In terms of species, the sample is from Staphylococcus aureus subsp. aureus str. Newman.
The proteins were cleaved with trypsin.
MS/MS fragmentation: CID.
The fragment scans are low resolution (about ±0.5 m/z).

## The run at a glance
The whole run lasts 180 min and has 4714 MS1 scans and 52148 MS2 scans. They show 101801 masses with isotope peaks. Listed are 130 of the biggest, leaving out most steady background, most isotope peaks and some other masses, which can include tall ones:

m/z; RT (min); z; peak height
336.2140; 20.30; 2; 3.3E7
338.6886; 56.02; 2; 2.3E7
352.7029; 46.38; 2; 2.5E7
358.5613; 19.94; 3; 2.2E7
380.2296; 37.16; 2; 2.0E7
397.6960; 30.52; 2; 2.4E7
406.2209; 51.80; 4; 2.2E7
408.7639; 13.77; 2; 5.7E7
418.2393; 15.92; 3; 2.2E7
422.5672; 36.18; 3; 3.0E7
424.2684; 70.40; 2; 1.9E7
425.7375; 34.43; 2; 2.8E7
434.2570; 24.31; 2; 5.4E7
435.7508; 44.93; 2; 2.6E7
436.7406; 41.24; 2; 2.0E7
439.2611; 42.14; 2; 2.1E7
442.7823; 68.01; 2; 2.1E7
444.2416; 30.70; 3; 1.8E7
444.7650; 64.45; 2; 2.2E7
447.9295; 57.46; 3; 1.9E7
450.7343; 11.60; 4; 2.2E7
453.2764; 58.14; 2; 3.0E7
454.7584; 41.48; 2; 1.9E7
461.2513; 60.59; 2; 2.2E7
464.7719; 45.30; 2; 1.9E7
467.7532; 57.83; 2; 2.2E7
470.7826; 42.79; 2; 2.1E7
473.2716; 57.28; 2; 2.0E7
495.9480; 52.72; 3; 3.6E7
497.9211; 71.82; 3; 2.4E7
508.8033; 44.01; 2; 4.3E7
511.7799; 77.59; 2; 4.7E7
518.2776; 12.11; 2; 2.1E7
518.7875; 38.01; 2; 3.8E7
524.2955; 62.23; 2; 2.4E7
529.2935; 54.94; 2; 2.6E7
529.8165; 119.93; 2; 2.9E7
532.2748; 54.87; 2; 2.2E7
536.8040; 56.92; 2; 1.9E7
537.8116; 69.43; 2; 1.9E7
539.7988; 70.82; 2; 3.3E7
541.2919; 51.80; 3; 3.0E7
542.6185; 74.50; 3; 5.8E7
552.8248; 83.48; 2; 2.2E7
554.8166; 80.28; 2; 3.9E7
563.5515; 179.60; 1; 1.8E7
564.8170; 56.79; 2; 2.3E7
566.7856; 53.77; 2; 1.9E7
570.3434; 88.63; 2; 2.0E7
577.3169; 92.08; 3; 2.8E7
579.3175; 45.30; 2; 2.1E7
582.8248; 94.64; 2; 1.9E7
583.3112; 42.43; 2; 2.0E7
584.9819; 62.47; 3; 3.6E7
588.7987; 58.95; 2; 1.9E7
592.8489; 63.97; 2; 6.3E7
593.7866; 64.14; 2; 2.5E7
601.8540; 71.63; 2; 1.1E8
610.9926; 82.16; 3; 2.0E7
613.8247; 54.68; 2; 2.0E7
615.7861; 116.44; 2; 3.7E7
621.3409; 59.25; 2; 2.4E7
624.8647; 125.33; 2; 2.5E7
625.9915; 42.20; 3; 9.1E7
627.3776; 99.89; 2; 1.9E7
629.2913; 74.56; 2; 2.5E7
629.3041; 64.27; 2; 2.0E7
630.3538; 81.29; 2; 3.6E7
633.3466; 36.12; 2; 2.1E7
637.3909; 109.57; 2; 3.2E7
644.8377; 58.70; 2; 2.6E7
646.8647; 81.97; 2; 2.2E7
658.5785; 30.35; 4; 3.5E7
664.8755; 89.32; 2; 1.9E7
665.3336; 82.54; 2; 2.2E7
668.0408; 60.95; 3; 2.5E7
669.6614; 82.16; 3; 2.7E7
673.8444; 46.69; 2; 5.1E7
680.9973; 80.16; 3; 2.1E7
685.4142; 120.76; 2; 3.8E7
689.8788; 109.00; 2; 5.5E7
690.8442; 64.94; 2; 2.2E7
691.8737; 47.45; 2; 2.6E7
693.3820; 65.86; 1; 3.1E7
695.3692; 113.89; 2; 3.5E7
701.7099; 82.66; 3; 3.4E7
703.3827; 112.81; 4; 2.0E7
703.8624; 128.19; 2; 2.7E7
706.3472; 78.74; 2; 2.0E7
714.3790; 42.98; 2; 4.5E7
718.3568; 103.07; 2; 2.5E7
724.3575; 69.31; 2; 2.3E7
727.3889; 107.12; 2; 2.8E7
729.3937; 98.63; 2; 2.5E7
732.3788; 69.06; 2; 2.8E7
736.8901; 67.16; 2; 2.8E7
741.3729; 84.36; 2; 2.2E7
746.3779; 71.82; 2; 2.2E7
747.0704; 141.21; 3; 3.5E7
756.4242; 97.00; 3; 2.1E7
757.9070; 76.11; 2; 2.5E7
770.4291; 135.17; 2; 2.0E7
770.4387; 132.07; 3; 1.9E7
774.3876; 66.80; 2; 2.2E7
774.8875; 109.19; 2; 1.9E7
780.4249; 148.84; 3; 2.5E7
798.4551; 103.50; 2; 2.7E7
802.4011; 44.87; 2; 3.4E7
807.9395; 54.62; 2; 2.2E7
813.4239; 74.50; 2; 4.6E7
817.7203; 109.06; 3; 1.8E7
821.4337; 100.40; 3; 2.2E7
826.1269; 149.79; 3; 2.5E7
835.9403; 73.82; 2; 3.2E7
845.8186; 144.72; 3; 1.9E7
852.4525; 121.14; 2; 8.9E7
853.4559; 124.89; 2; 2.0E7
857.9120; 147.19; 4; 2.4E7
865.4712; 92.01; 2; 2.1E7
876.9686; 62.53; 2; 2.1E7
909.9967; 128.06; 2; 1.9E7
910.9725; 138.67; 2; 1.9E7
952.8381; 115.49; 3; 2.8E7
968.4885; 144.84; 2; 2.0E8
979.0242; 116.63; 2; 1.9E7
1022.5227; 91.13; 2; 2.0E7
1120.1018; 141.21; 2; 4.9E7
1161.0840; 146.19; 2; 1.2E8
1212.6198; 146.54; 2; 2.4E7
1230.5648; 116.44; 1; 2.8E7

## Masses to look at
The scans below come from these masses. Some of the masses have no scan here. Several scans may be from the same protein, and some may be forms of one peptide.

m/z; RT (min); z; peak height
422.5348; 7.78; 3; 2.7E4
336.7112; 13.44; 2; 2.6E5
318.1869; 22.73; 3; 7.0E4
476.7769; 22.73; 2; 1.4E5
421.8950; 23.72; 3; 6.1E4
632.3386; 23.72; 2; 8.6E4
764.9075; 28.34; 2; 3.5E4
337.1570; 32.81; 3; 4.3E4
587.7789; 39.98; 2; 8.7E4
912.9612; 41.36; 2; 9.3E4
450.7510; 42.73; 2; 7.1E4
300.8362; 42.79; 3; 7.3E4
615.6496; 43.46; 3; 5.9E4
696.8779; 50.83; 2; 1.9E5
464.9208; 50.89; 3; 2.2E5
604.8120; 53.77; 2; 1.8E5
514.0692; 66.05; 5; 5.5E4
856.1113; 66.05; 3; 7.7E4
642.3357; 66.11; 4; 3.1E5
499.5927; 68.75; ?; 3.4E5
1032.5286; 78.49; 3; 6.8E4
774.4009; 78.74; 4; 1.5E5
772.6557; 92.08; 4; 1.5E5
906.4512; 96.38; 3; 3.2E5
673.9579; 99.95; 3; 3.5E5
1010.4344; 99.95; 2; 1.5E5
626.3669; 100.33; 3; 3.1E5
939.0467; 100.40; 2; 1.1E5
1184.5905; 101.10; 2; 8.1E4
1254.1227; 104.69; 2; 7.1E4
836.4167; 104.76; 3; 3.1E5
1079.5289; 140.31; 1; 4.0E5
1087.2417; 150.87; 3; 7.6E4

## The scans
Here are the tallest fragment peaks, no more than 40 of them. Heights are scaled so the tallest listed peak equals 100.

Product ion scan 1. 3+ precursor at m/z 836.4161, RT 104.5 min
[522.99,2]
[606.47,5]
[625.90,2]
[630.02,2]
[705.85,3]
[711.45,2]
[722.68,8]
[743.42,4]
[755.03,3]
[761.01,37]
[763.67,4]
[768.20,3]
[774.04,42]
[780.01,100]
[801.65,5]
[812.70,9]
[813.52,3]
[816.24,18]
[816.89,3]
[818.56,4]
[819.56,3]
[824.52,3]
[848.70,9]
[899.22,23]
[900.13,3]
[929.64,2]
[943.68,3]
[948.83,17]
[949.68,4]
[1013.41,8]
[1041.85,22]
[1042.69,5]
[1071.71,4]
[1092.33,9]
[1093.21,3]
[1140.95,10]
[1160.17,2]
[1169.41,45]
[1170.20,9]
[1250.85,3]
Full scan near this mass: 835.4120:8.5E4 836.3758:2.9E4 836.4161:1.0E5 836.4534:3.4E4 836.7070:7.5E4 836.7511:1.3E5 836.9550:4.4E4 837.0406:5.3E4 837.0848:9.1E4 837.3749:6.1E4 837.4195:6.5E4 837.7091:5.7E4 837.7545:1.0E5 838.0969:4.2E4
Peptide call: AVGPTGEVTGIDFSENMLEVGKEK
Est. probability: 0.90
Protein: Demethylmenaquinone methyltransferase (menG, A6QH20)
Interpreted peaks: 705.85 -> y12++; 763.67 -> y13++; 848.70 -> y15++; 899.22 -> y16++; 948.83 -> y17++; 1013.41 -> y18++; 1041.85 -> y19++; 1092.33 -> y20++; 1140.95 -> y21++; 761.01 -> y21+++; 1169.41 -> y22++; 780.01 -> y22+++; 711.45 -> b8; 812.70 -> y23+++ or b9

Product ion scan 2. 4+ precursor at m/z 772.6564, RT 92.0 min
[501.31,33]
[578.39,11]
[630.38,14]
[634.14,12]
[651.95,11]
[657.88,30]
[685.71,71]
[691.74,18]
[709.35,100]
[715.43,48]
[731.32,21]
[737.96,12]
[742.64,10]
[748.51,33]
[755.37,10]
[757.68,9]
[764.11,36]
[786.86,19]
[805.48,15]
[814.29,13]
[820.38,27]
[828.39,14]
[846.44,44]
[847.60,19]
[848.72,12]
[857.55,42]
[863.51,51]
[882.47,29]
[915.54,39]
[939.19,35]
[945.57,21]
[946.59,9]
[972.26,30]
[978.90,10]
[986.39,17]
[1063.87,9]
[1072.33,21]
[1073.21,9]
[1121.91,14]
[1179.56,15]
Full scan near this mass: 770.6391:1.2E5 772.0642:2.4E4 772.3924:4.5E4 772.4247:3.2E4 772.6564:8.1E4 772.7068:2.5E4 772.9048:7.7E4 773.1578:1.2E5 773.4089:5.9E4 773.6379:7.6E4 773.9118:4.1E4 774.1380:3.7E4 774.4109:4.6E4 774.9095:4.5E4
Peptide call: RAGVITFNLQDVHPHDVATAVDTEGVAVR
Est. probability: 0.90
Protein: Probable cysteine desulfurase (csd, P63518)
Interpreted peaks: 501.31 -> y5; 630.38 -> y6; 731.32 -> y7; 846.44 -> y8; 945.57 -> y9; 1072.33 -> b20++; 715.43 -> b20+++; 1121.91 -> b21++; 1179.56 -> b22++; 820.38 -> b23+++; 939.19 -> b27+++; 828.39 -> y8-H2O; 657.88 -> b12++ or b18+++; 847.60 -> y8 13C; 946.59 -> y9 13C

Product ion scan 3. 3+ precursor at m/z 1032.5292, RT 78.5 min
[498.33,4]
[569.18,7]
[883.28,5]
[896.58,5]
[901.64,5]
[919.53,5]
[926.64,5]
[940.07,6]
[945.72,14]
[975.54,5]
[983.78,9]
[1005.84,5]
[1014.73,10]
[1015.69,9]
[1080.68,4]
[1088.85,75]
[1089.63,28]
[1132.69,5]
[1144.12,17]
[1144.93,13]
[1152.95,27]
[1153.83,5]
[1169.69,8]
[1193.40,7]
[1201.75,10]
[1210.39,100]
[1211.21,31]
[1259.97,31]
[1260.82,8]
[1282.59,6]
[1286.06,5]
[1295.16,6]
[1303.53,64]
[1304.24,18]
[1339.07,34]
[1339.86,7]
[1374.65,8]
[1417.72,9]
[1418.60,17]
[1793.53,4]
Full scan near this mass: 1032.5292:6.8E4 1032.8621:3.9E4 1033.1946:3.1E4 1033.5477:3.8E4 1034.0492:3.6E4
Peptide call: FISAASVDQPIN(+0.98)SDSVEISGGFKGQEGVKK
Est. probability: 0.50
Other possibilities: FISAASVDQPINSDSVEISGGFKGQEGVKK at M+1, 0.30; FISAASVDQPINSDSVEISGGFKGQ(+0.98)EGVKK, 0.10
Protein: Multifunctional fusion protein (secDF, A0A0H3K8W4)
Interpreted peaks for the leading candidate: 883.28 -> y17++; 926.64 -> y18++; 1088.85 -> y21++; 1152.95 -> y22++; 1210.39 -> y23++; 1303.53 -> y25++; 1339.07 -> y26++; 1374.65 -> y27++; 945.72 -> y28+++; 919.53 -> b9; 1144.12 -> y22-H2O++; 1201.75 -> y23-H2O++; 901.64 -> b9-H2O; 1259.97 -> y24++ or b25-H2O++; 1418.60 -> y28++ or a14

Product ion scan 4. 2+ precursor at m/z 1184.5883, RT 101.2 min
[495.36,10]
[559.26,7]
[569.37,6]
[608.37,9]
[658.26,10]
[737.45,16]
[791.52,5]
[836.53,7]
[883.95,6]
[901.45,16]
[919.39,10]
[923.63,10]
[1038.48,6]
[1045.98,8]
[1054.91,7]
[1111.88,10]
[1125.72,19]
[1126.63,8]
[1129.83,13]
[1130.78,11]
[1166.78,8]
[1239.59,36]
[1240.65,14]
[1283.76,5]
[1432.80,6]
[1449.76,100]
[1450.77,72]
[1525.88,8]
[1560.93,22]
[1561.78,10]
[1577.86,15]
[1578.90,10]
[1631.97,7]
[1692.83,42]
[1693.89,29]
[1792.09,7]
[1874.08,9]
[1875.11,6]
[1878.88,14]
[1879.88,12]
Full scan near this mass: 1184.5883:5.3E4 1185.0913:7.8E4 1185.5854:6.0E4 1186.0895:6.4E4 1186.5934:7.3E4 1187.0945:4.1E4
Peptide call: FISAASVDQPINSDSVEISGGFK
Est. probability: 0.99
Protein: Multifunctional fusion protein (secDF, A0A0H3K8W4)
Interpreted peaks: 495.36 -> y5; 608.37 -> y6; 737.45 -> y7; 836.53 -> y8; 923.63 -> y9; 1038.48 -> y10; 1125.72 -> y11; 1239.59 -> y12; 1449.76 -> y14; 1577.86 -> y15; 1692.83 -> y16; 1792.09 -> y17; 1878.88 -> y18; 1054.91 -> y21++; 791.52 -> b8; 919.39 -> b9; 1129.83 -> b11; 1631.97 -> b16; 1874.08 -> b18; 1432.80 -> y14-NH3; 1560.93 -> y15-NH3; 559.26 -> b6-H2O; 658.26 -> b7-H2O; 901.45 -> b9-H2O; 1126.63 -> y11 13C; 1130.78 -> b11 13C; 1240.65 -> y12 13C; 1450.77 -> y14 13C; 1561.78 -> y15-NH3 13C; 1578.90 -> y15 13C; 1693.89 -> y16 13C; 1875.11 -> b18 13C; 1879.88 -> y18 13C

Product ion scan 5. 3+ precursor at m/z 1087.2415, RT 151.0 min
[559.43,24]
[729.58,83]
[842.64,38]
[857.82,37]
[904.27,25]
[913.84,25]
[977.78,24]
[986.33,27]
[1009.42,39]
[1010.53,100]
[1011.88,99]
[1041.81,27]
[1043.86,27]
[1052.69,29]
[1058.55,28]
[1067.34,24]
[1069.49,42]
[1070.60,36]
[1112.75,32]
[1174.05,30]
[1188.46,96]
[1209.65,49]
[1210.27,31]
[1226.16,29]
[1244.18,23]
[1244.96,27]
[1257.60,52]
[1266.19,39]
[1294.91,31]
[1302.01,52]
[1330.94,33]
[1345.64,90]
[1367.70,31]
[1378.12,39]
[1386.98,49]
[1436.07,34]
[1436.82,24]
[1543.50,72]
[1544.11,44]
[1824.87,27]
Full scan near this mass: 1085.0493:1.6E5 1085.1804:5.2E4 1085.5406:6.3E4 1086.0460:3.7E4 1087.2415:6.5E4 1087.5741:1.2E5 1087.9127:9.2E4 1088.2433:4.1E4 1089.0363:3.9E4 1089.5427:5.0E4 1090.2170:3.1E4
Peptide call: (+57.02)-YDATWADLPTKFEAGTPLIAQAIGLAEAIR
Est. probability: 0.25
Other possibilities: YDATWADLPTK(+57.02)FEAGTPLIAQAIGLAEAIR, 0.05; another sequence or form, 0.70
Protein: Probable cysteine desulfurase (csd, P63518), if the peptide is right
Interpreted peaks for the leading candidate: 559.43 -> y5; 729.58 -> y7; 842.64 -> y8; 913.84 -> y9; 1041.81 -> y10; 1112.75 -> y11; 1436.07 -> y14; 1824.87 -> b16; 1174.05 -> b21++; 1209.65 -> b22++; 1266.19 -> b23++; 1294.91 -> b24++; 1386.98 -> b26++; 1543.50 -> b29++; 904.27 -> b16-H2O++

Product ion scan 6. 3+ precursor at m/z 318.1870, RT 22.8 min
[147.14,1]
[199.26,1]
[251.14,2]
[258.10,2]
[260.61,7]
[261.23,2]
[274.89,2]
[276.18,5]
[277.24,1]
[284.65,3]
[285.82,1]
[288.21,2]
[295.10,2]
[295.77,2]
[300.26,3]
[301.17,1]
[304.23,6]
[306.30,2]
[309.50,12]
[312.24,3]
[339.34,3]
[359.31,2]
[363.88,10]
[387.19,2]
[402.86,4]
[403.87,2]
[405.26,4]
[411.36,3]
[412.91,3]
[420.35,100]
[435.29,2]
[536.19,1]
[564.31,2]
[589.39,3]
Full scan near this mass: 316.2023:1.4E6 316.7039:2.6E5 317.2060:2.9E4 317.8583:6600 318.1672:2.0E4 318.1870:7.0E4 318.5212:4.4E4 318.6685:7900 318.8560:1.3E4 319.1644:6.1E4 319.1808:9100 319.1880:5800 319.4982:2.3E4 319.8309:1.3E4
Peptide call: ILHALEEK
Est. probability: 0.99
Protein: Cardiolipin synthase (NWMN_1230, A0A0H3K8D4)
Interpreted peaks: 276.18 -> y2; 405.26 -> y3; 589.39 -> y5; 295.10 -> y5++; 363.88 -> y6++; 420.35 -> y7++; 435.29 -> b4; 339.34 -> b6++; 387.19 -> y3-H2O

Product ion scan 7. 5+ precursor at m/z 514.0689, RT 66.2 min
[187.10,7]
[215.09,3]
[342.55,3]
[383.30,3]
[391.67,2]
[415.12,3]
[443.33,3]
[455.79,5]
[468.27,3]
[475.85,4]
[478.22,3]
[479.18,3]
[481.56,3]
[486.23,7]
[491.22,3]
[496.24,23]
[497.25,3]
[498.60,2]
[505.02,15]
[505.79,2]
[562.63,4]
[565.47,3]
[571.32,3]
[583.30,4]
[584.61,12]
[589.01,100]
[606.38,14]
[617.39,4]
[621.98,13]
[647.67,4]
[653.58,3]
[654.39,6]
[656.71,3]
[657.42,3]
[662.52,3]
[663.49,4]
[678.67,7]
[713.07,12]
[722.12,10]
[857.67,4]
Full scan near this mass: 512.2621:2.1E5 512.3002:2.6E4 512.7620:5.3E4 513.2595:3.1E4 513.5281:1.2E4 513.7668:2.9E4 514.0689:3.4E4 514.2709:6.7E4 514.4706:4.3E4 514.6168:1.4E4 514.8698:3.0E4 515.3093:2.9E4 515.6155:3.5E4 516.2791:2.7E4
Peptide call: TIAEIAHQHGAIISVDGAQAAPHMK
Est. probability: 0.98
Protein: Probable cysteine desulfurase (csd, P63518)
Interpreted peaks: 583.30 -> y5; 654.39 -> y6; 606.38 -> y12++; 215.09 -> b2; 621.98 -> b12++; 722.12 -> b14++; 857.67 -> b17++; 713.07 -> b14-H2O++; 187.10 -> a2

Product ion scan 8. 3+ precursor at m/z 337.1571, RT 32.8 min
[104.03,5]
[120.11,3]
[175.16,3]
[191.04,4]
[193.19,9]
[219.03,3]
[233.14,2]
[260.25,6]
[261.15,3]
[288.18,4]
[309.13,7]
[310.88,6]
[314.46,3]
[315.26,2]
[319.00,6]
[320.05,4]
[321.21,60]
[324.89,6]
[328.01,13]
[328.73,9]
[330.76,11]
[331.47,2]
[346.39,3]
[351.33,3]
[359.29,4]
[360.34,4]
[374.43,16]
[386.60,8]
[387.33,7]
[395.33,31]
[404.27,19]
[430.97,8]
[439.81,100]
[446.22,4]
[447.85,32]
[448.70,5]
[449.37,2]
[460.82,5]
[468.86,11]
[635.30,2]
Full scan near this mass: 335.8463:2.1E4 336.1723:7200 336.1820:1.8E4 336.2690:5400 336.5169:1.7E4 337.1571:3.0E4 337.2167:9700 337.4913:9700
Peptide call: unassigned

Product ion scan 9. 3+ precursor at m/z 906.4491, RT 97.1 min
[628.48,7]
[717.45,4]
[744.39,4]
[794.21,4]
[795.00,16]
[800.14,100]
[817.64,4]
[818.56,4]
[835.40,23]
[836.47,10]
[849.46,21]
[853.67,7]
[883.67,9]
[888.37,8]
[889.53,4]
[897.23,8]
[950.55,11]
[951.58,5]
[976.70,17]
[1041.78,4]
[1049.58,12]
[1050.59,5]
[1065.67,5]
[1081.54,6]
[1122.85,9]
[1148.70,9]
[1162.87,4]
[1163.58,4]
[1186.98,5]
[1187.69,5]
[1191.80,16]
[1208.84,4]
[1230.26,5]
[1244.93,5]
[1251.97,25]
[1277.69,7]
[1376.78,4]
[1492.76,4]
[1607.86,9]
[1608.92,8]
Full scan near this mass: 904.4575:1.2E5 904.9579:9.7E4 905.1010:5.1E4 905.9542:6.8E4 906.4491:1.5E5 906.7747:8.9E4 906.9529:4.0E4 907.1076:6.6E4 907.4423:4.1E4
Peptide call: SKEEYEWLQQSTFNFPGKEELK
Est. probability: 0.90
Protein: Demethylmenaquinone methyltransferase (menG, A6QH20)
Interpreted peaks: 800.14 -> y7; 883.67 -> y15++; 976.70 -> y16++; 1122.85 -> y18++; 1186.98 -> y19++; 1251.97 -> y20++; 1065.67 -> b8; 628.48 -> y5-H2O; 1492.76 -> b12-NH3; 950.55 -> b15-H2O++

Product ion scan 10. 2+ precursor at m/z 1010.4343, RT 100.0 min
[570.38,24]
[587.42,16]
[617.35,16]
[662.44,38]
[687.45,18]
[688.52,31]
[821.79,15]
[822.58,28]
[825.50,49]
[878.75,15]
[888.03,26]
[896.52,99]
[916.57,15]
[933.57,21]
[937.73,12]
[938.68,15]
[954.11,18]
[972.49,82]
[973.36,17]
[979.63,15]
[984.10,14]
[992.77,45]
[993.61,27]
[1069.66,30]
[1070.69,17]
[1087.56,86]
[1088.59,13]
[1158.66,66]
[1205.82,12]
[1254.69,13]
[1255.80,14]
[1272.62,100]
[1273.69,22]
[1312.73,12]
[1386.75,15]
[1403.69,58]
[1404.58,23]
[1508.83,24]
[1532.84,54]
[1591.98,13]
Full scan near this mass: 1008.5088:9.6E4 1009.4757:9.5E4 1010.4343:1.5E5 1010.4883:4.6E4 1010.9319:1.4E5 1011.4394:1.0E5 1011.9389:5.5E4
Peptide call: LDMQEMNADFYSFSGHK
Est. probability: 0.99
Protein: Probable cysteine desulfurase (csd, P63518)
Interpreted peaks: 662.44 -> y6; 825.50 -> y7; 972.49 -> y8; 1087.56 -> y9; 1158.66 -> y10; 1272.62 -> y11; 1403.69 -> y12; 1532.84 -> y13; 896.52 -> y15++; 954.11 -> y16++; 617.35 -> b5; 933.57 -> b8; 1069.66 -> y9-H2O; 1254.69 -> y11-H2O; 1386.75 -> y12-NH3; 973.36 -> y8 13C; 1070.69 -> y9-H2O 13C; 1088.59 -> y9 13C; 1273.69 -> y11 13C; 1404.58 -> y12 13C

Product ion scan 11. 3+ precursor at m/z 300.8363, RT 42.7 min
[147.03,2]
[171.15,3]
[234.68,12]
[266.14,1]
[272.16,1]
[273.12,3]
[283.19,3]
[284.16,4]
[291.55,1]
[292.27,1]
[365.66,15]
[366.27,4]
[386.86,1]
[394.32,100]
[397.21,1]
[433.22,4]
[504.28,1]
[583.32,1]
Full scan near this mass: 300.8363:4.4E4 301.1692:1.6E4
Peptide call: IGFDAIHK
Est. probability: 0.99
Protein: Probable cysteine desulfurase (csd, P63518)
Interpreted peaks: 284.16 -> y2; 234.68 -> y4++; 583.32 -> y5; 365.66 -> y6++; 394.32 -> y7++; 171.15 -> b2; 433.22 -> b4; 504.28 -> b5; 283.19 -> y5-H2O++

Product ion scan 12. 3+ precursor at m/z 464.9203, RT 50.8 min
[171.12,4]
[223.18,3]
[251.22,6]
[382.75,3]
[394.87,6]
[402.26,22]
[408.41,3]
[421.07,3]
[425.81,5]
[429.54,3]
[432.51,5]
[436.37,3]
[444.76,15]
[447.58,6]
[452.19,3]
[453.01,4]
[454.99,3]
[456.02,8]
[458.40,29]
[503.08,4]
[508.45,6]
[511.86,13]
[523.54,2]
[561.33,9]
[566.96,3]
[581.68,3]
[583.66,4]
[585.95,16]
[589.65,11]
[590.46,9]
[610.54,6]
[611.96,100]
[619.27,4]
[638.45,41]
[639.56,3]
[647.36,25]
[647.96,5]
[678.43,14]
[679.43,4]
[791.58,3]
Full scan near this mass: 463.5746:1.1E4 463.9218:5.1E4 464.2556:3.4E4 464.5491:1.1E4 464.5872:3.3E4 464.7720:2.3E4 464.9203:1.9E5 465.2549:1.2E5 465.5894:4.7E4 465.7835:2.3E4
Peptide call: VATVQFKDDLTR
Est. probability: 0.99
Protein: Multifunctional fusion protein (secDF, A0A0H3K8W4)
Interpreted peaks: 619.27 -> y5; 511.86 -> y8++; 561.33 -> y9++; 611.96 -> y10++; 647.36 -> y11++; 171.12 -> b2; 638.45 -> y11-H2O++

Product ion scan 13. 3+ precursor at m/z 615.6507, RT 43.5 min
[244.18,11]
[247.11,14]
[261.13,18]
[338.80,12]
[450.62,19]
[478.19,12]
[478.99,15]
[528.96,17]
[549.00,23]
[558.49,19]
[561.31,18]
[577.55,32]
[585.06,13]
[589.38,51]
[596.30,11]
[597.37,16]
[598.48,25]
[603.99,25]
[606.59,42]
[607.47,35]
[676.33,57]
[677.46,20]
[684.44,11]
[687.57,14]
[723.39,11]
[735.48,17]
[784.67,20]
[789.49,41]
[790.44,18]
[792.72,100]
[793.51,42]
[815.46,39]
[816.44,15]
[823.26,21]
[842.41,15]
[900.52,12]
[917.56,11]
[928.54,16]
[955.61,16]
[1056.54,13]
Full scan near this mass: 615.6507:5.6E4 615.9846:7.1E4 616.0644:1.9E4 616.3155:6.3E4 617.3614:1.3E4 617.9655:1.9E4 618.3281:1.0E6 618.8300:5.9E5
Peptide call: DSGLKADQIQIN(+0.98)GKDNK
Est. probability: 0.90
Protein: Multifunctional fusion protein (secDF, A0A0H3K8W4)
Interpreted peaks: 261.13 -> y2; 561.31 -> y5; 676.33 -> y6; 789.49 -> y7; 917.56 -> y8; 577.55 -> y16+++; 815.46 -> b8; 928.54 -> b9; 1056.54 -> b10; 528.96 -> b10++; 735.48 -> b14++; 244.18 -> y2-NH3; 900.52 -> y8-NH3 or a9; 677.46 -> y6 13C; 790.44 -> y7 13C; 816.44 -> b8 13C

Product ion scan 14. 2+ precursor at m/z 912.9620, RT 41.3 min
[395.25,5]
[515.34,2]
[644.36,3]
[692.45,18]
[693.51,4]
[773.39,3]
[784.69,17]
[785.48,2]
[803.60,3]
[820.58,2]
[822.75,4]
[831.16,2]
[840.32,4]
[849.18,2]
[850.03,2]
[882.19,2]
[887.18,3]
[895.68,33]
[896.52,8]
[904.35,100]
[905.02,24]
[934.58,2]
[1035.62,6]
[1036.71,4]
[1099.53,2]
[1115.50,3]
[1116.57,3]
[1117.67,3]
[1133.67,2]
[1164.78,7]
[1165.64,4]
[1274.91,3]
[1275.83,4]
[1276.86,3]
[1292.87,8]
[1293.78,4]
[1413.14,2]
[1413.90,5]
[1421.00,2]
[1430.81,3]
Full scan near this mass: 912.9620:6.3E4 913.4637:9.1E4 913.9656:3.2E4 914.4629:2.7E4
Peptide call: QEFKQETNQPTVTFK
Est. probability: 0.99
Protein: Multifunctional fusion protein (secDF, A0A0H3K8W4)
Interpreted peaks: 395.25 -> y3; 692.45 -> y6; 820.58 -> y7; 934.58 -> y8; 1035.62 -> y9; 1164.78 -> y10; 1292.87 -> y11; 1421.00 -> y12; 784.69 -> y13++; 849.18 -> y14++; 1133.67 -> b9; 1430.81 -> b12; 803.60 -> y7-NH3; 1274.91 -> y11-H2O; 1275.83 -> y11-NH3; 515.34 -> b4-H2O; 644.36 -> b5-NH3; 773.39 -> b6-NH3; 1115.50 -> b9-H2O; 1413.90 -> b12-NH3; 904.35 -> precursor-H2O++; 693.51 -> y6 13C; 1036.71 -> y9 13C; 1165.64 -> y10 13C; 1276.86 -> y11-NH3 13C; 1293.78 -> y11 13C

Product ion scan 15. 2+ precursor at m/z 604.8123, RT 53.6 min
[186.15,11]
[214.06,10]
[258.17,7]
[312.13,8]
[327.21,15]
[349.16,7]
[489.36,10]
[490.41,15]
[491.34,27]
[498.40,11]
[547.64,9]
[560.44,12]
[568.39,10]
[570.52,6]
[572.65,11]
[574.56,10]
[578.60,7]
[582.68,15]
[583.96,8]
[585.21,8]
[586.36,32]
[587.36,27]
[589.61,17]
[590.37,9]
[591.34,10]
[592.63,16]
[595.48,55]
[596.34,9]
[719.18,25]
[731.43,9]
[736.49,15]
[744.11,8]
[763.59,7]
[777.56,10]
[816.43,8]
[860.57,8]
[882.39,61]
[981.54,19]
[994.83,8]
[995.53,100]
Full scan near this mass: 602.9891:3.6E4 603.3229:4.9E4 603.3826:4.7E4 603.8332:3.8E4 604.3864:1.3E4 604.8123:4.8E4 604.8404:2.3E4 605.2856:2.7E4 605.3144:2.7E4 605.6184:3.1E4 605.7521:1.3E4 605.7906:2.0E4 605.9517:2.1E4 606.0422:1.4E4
Peptide call: NVLYQEIDSK
Est. probability: 0.99
Protein: Truncated MHC class II analog protein (NWMN_2109, A0A0H3KEC5)
Interpreted peaks: 349.16 -> y3; 591.34 -> y5; 882.39 -> y7; 995.53 -> y8; 498.40 -> y8++; 214.06 -> b2; 327.21 -> b3; 490.41 -> b4; 860.57 -> b7; 186.15 -> a2; 595.48 -> precursor-H2O++

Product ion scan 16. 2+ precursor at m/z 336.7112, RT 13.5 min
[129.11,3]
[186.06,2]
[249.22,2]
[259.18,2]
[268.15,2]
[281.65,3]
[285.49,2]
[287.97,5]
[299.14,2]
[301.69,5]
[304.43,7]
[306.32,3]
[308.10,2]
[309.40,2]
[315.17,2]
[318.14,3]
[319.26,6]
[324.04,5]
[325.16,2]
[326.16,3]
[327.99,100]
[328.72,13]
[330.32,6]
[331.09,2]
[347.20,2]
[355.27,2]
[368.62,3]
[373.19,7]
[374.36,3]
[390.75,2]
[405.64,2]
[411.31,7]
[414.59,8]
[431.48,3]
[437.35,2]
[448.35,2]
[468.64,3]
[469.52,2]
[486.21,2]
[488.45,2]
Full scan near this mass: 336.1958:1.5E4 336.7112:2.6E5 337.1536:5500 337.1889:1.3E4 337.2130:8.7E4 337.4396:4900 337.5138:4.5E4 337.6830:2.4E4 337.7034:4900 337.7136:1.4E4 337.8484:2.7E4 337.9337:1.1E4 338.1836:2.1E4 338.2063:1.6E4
Peptide call: no peptide assigned

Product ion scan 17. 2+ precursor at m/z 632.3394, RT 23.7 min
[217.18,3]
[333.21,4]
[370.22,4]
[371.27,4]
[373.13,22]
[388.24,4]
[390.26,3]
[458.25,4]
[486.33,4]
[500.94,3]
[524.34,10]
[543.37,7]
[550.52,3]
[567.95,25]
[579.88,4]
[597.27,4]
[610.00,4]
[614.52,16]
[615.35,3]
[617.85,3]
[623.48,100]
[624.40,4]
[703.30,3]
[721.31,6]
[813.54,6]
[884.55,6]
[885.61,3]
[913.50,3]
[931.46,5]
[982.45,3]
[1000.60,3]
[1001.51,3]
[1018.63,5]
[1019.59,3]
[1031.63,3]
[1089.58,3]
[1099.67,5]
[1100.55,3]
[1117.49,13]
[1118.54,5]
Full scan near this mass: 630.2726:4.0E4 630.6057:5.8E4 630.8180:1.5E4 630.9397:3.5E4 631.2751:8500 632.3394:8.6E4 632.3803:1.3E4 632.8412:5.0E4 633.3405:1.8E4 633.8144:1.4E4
Peptide call: ESYANRPLSVK
Est. probability: 0.99
Protein: Cardiolipin synthase (NWMN_1230, A0A0H3K8D4)
Interpreted peaks: 333.21 -> y3; 543.37 -> y5; 813.54 -> y7; 884.55 -> y8; 524.34 -> y9++; 567.95 -> y10++; 217.18 -> b2; 721.31 -> b6; 931.46 -> b8; 1018.63 -> b9; 1117.49 -> b10; 703.30 -> b6-H2O; 913.50 -> b8-H2O; 1000.60 -> b9-H2O; 1099.67 -> b10-H2O; 1089.58 -> a10; 623.48 -> precursor-H2O++; 885.61 -> y8 13C; 1019.59 -> b9 13C; 1118.54 -> b10 13C

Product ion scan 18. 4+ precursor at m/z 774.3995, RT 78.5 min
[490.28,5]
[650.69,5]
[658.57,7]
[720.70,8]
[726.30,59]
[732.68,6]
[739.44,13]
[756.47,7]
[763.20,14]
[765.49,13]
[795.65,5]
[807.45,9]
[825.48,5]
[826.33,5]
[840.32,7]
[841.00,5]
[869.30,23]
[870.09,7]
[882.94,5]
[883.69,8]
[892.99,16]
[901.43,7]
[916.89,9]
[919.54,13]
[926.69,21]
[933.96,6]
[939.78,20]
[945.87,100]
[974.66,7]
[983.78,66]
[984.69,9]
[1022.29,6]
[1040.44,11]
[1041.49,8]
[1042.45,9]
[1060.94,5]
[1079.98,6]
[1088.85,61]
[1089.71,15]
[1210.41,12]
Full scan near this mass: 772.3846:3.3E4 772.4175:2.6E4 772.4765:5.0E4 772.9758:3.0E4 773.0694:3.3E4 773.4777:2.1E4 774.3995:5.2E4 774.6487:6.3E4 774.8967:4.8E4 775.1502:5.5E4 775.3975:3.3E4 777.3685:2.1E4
Peptide call: FISAASVDQPINSDSVEISGGFKGQEGVKK
Est. probability: 0.90
Protein: Multifunctional fusion protein (secDF, A0A0H3K8W4)
Interpreted peaks: 732.68 -> y14++; 825.48 -> y16++; 882.94 -> y17++; 926.69 -> y18++; 1040.44 -> y20++; 1088.85 -> y21++; 726.30 -> y21+++; 1210.41 -> y23++; 840.32 -> y24+++; 869.30 -> y25+++; 892.99 -> y26+++; 945.87 -> y28+++; 490.28 -> b5; 919.54 -> b9; 974.66 -> y19-H2O++; 901.43 -> b9-H2O; 807.45 -> b16-H2O++ or y23+++; 983.78 -> y19++ or b29+++

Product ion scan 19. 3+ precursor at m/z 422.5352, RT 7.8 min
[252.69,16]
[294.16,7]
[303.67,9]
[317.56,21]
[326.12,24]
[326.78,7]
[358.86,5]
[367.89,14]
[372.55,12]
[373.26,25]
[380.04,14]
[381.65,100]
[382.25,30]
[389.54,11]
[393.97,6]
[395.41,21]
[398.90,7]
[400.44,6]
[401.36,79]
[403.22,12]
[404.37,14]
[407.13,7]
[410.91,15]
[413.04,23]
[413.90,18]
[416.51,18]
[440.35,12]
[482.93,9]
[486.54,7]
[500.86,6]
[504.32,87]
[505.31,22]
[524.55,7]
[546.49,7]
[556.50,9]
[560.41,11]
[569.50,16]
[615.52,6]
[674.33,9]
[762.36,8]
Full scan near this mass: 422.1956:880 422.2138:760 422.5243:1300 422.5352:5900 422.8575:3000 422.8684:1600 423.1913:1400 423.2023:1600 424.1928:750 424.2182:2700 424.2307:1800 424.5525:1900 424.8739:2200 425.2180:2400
Peptide call: AGHHC(+57.02)AQPLM(+15.99)K
Est. probability: 0.99
Protein: Probable cysteine desulfurase (csd, P63518)
Interpreted peaks: 294.16 -> y2; 407.13 -> y3; 504.32 -> y4; 252.69 -> y4++; 500.86 -> y8++; 569.50 -> y9++; 380.04 -> y9+++; 403.22 -> b4; 317.56 -> b6++; 762.36 -> b7; 381.65 -> b7++; 560.41 -> b10++; 505.31 -> y4 13C

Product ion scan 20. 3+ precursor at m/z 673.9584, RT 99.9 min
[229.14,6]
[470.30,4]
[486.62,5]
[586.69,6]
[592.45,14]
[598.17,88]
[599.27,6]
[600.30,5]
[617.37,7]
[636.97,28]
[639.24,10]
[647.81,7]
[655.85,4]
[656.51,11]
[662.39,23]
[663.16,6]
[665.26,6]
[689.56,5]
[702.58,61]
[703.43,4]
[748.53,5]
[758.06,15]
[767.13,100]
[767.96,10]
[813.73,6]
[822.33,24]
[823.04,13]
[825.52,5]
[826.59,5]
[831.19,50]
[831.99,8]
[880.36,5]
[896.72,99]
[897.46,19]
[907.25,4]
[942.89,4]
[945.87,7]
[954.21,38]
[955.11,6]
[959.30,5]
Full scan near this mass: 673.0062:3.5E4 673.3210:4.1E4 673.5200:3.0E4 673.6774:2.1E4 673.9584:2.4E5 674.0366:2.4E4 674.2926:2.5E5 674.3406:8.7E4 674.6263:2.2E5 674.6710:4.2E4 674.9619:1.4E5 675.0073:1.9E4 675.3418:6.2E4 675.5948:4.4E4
Same neutral mass as scan 10, at another charge and at about the same time. Recurring here: that scan's b5, y6, y7, y15++ and y16++.
Peptide call: LDMQEMNADFYSFSGHK
Est. probability: 0.99
Protein: Probable cysteine desulfurase (csd, P63518)
Interpreted peaks: 662.39 -> y6; 825.52 -> y7; 636.97 -> y11++; 702.58 -> y12++; 767.13 -> y13++; 831.19 -> y14++; 896.72 -> y15++; 954.21 -> y16++; 229.14 -> b2; 617.37 -> b5; 748.53 -> b6; 758.06 -> y13-H2O++; 470.30 -> b4-H2O; 598.17 -> b10++ or y15+++; 822.33 -> y14-H2O++ or y14-NH3++

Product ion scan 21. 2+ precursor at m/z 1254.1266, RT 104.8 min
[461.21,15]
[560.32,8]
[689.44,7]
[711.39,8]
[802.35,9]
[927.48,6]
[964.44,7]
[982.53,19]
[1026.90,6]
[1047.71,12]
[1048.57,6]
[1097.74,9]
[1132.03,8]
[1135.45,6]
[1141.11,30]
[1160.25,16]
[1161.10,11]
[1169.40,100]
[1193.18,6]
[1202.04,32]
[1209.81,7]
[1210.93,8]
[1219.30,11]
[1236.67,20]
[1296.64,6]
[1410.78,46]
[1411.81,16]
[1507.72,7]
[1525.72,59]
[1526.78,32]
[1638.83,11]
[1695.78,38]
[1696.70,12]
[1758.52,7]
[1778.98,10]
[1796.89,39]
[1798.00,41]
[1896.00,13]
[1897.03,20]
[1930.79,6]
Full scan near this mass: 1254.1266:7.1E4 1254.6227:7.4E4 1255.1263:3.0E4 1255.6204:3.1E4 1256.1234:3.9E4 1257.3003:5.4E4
Peptide call: AVGPTGEVTGIDFSENMLEVGKEK
Est. probability: 0.99
Protein: Demethylmenaquinone methyltransferase (menG, A6QH20)
Interpreted peaks: 461.21 -> y4; 560.32 -> y5; 689.44 -> y6; 802.35 -> y7; 1047.71 -> y9; 1410.78 -> y12; 1525.72 -> y13; 1638.83 -> y14; 1695.78 -> y15; 1796.89 -> y16; 1896.00 -> y17; 1169.40 -> y22++; 711.39 -> b8; 982.53 -> b11; 1097.74 -> b12; 1507.72 -> y13-H2O; 1778.98 -> y16-H2O; 1160.25 -> y22-H2O++; 1209.81 -> y23-H2O++; 964.44 -> b11-H2O; 1930.79 -> b19-NH3; 1048.57 -> y9 13C; 1411.81 -> y12 13C; 1526.78 -> y13 13C; 1696.70 -> y15 13C; 1798.00 -> y16 13C

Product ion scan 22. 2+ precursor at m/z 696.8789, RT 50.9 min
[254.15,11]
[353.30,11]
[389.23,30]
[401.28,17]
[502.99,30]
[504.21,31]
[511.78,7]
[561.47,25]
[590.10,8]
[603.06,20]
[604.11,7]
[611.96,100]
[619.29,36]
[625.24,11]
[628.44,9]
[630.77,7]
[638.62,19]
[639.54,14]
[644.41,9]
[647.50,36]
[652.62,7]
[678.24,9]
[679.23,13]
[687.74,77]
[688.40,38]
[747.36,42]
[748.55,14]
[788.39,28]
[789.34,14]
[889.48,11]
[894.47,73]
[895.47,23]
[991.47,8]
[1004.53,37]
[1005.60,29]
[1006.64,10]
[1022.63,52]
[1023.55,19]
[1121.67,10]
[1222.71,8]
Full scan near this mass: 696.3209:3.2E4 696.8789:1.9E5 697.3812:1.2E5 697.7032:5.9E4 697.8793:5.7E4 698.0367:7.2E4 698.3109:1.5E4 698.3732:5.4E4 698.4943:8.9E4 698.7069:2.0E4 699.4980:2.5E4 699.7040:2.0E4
Same neutral mass as scan 12, in a different charge state and at about the same time. Recurring here: that scan's y5, y8++, y9++, y10++ and y11++.
Peptide call: VATVQFKDDLTR
Est. probability: 0.99
Protein: Multifunctional fusion protein (secDF, A0A0H3K8W4)
Interpreted peaks: 389.23 -> y3; 504.21 -> y4; 619.29 -> y5; 747.36 -> y6; 894.47 -> y7; 1022.63 -> y8; 511.78 -> y8++; 1121.67 -> y9; 561.47 -> y9++; 1222.71 -> y10; 611.96 -> y10++; 647.50 -> y11++; 889.48 -> b8; 1004.53 -> b9; 603.06 -> y10-H2O++; 254.15 -> b3-H2O; 353.30 -> b4-H2O; 502.99 -> b9++ or y8-H2O++; 687.74 -> precursor-H2O++; 748.55 -> y6 13C; 895.47 -> y7 13C; 1005.60 -> b9 13C; 1023.55 -> y8 13C

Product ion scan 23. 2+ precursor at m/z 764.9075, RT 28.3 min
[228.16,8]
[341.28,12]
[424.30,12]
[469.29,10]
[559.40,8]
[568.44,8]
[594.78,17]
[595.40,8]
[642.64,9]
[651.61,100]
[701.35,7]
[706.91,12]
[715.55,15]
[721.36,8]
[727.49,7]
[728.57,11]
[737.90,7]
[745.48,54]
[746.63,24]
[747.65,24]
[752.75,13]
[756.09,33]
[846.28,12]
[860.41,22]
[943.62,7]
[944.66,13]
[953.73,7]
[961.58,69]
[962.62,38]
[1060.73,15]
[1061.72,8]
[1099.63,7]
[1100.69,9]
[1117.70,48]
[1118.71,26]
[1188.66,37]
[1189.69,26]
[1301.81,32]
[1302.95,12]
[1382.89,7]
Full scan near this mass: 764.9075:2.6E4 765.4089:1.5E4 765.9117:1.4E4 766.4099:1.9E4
Peptide call: VQLAGVTDQNEARK
Est. probability: 0.99
Protein: Multifunctional fusion protein (secDF, A0A0H3K8W4)
Interpreted peaks: 745.48 -> y6; 860.41 -> y7; 961.58 -> y8; 1060.73 -> y9; 1117.70 -> y10; 559.40 -> y10++; 1188.66 -> y11; 594.78 -> y11++; 1301.81 -> y12; 651.61 -> y12++; 715.55 -> y13++; 228.16 -> b2; 341.28 -> b3; 469.29 -> b5; 568.44 -> b6; 1382.89 -> b13; 727.49 -> y6-H2O; 943.62 -> y8-H2O; 1099.63 -> y10-H2O; 1100.69 -> y10-NH3; 642.64 -> y12-H2O++; 756.09 -> precursor-H2O++; 746.63 -> y6 13C; 962.62 -> y8 13C; 1061.72 -> y9 13C; 1118.71 -> y10 13C; 1189.69 -> y11 13C; 1302.95 -> y12 13C

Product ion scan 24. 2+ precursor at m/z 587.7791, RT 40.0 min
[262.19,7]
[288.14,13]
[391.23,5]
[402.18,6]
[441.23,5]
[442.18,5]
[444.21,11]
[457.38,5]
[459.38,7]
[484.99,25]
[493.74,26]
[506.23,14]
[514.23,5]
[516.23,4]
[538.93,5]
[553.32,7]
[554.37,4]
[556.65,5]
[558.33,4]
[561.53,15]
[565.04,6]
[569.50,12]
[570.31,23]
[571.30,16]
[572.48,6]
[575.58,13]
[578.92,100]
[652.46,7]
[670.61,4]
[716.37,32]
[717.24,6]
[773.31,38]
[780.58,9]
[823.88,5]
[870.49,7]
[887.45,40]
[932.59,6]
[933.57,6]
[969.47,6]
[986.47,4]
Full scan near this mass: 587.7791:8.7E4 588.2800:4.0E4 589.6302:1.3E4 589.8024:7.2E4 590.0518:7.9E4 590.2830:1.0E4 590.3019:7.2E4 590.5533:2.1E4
Peptide call: GMVNGPIDESR
Est. probability: 0.99
Protein: Urease subunit beta (ureB, A6QJC9)
Interpreted peaks: 262.19 -> y2; 391.23 -> y3; 506.23 -> y4; 716.37 -> y6; 773.31 -> y7; 887.45 -> y8; 444.21 -> y8++; 986.47 -> y9; 493.74 -> y9++; 288.14 -> b3; 402.18 -> b4; 870.49 -> y8-NH3; 969.47 -> y9-NH3; 484.99 -> y9-H2O++; 441.23 -> b5-H2O; 652.46 -> b7-NH3; 578.92 -> precursor-H2O++; 717.24 -> y6 13C

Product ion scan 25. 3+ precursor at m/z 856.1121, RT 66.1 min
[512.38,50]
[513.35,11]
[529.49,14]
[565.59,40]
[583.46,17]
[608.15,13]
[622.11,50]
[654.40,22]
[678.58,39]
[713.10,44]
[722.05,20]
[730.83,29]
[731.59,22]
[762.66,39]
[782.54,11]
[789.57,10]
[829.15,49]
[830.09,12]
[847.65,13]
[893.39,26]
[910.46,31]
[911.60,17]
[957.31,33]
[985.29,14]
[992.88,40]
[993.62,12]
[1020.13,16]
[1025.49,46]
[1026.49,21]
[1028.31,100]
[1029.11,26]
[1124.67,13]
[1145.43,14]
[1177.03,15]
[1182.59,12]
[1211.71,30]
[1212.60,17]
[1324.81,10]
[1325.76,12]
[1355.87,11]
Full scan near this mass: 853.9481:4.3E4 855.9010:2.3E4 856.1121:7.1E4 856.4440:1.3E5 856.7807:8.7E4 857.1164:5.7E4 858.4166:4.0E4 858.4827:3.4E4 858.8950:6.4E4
The same neutral mass as scan 7, in a different charge state and at about the same time. The peaks in common include scan 7's b12++, b14++, y5 and y6.
Peptide call: TIAEIAHQHGAIISVDGAQAAPHMK
Est. probability: 0.99
Protein: Probable cysteine desulfurase (csd, P63518)
Interpreted peaks: 512.38 -> y4; 583.46 -> y5; 654.40 -> y6; 782.54 -> y7; 910.46 -> y9; 1025.49 -> y10; 1124.67 -> y11; 1211.71 -> y12; 1324.81 -> y13; 1020.13 -> y20++; 1177.03 -> y23++; 565.59 -> b11++; 622.11 -> b12++; 1355.87 -> b13; 678.58 -> b13++; 722.05 -> b14++; 829.15 -> b16++; 957.31 -> b19++; 992.88 -> b20++; 1028.31 -> b21++; 1145.43 -> b23++; 713.10 -> b14-H2O++; 762.66 -> b15-H2O++; 893.39 -> b18++ or y9-NH3; 513.35 -> y4 13C; 911.60 -> y9 13C; 1026.49 -> y10 13C; 1212.60 -> y12 13C

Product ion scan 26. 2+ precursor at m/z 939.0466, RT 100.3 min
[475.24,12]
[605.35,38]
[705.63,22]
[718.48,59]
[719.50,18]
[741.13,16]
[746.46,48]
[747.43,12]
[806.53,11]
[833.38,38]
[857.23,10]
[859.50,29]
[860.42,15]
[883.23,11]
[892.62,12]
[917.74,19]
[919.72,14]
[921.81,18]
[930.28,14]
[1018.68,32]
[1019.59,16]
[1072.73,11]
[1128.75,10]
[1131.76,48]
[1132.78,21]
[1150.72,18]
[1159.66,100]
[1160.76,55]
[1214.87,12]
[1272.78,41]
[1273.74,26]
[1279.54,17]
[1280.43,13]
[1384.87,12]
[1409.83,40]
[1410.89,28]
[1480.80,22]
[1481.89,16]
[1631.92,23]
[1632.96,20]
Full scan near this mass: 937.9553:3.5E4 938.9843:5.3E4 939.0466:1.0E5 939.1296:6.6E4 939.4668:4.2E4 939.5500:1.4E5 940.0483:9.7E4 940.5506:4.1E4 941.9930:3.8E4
Peptide call: IVAIAHISNVLGTINDVK
Est. probability: 0.99
Protein: Probable cysteine desulfurase (csd, P63518)
Interpreted peaks: 475.24 -> y4; 746.46 -> y7; 859.50 -> y8; 1072.73 -> y10; 1159.66 -> y11; 1272.78 -> y12; 1409.83 -> y13; 705.63 -> y13++; 1480.80 -> y14; 741.13 -> y14++; 833.38 -> y16++; 605.35 -> b6; 718.48 -> b7; 1018.68 -> b10; 1131.76 -> b11; 1631.92 -> b16; 1384.87 -> b14-H2O; 930.28 -> precursor-H2O++; 719.50 -> b7 13C; 747.43 -> y7 13C; 860.42 -> y8 13C; 1019.59 -> b10 13C; 1132.78 -> b11 13C; 1160.76 -> y11 13C; 1273.74 -> y12 13C; 1410.89 -> y13 13C; 1481.89 -> y14 13C; 1632.96 -> b16 13C

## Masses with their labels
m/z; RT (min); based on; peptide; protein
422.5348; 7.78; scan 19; AGHHC(+57.02)AQPLM(+15.99)K; csd
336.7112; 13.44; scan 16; unknown; -
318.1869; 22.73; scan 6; ILHALEEK; Cardiolipin synthase (A0A0H3K8D4)
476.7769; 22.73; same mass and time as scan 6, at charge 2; ILHALEEK; Cardiolipin synthase (A0A0H3K8D4)
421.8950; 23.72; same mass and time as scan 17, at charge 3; ESYANRPLSVK; Cardiolipin synthase (A0A0H3K8D4)
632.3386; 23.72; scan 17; ESYANRPLSVK; Cardiolipin synthase (A0A0H3K8D4)
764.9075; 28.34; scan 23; VQLAGVTDQNEARK; secDF
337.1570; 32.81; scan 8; unknown; -
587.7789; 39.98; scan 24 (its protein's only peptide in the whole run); GMVNGPIDESR; ureB (rests on one peptide)
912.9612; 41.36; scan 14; QEFKQETNQPTVTFK; secDF
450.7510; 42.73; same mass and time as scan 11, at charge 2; IGFDAIHK; csd
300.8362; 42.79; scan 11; IGFDAIHK; csd
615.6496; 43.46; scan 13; DSGLKADQIQIN(+0.98)GKDNK; secDF
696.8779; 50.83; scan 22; VATVQFKDDLTR; secDF
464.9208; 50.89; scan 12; VATVQFKDDLTR; secDF
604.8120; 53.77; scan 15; NVLYQEIDSK; Truncated MHC class II analog protein (A0A0H3KEC5)
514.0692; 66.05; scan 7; TIAEIAHQHGAIISVDGAQAAPHMK; csd
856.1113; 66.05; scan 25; TIAEIAHQHGAIISVDGAQAAPHMK; csd
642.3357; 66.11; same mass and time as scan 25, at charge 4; TIAEIAHQHGAIISVDGAQAAPHMK; csd
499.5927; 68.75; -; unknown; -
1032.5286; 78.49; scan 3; FISAASVDQPIN(+0.98)SDSVEISGGFKGQEGVKK (uncertain); secDF
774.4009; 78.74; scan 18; FISAASVDQPINSDSVEISGGFKGQEGVKK; secDF
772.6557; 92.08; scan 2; RAGVITFNLQDVHPHDVATAVDTEGVAVR; csd
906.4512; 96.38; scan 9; SKEEYEWLQQSTFNFPGKEELK; menG
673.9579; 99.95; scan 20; LDMQEMNADFYSFSGHK; csd
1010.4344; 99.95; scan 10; LDMQEMNADFYSFSGHK; csd
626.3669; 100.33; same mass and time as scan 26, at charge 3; IVAIAHISNVLGTINDVK; csd
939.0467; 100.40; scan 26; IVAIAHISNVLGTINDVK; csd
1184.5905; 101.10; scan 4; FISAASVDQPINSDSVEISGGFK; secDF
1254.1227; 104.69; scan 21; AVGPTGEVTGIDFSENMLEVGKEK; menG
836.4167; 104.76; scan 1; AVGPTGEVTGIDFSENMLEVGKEK; menG
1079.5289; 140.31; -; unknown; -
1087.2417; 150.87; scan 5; (+57.02)-YDATWADLPTKFEAGTPLIAQAIGLAEAIR (only a guess); csd, if the peptide is right

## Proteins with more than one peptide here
- Scans 1, 9 and 21: 2 peptides of Demethylmenaquinone methyltransferase (menG, A6QH20). These scans cover residues 70-93 and 184-205 of its 241 residues.
- Scans 2, 7, 10, 11, 19, 20, 25 and 26: 6 peptides of Probable cysteine desulfurase (csd, P63518). These scans cover residues 170-229, 299-306 and 335-374 of its 413 residues. Scan 5 may belong here too.
- Scans 3, 4, 12, 13, 14, 18, 22 and 23: 6 peptides of Multifunctional fusion protein (secDF, A0A0H3K8W4). These scans cover residues 93-106, 137-151, 196-225 and 511-539 of its 759 residues.
- Scans 6 and 17: 2 peptides of Cardiolipin synthase (NWMN_1230, A0A0H3K8D4). These scans cover residues 181-188 and 479-489 of its 502 residues.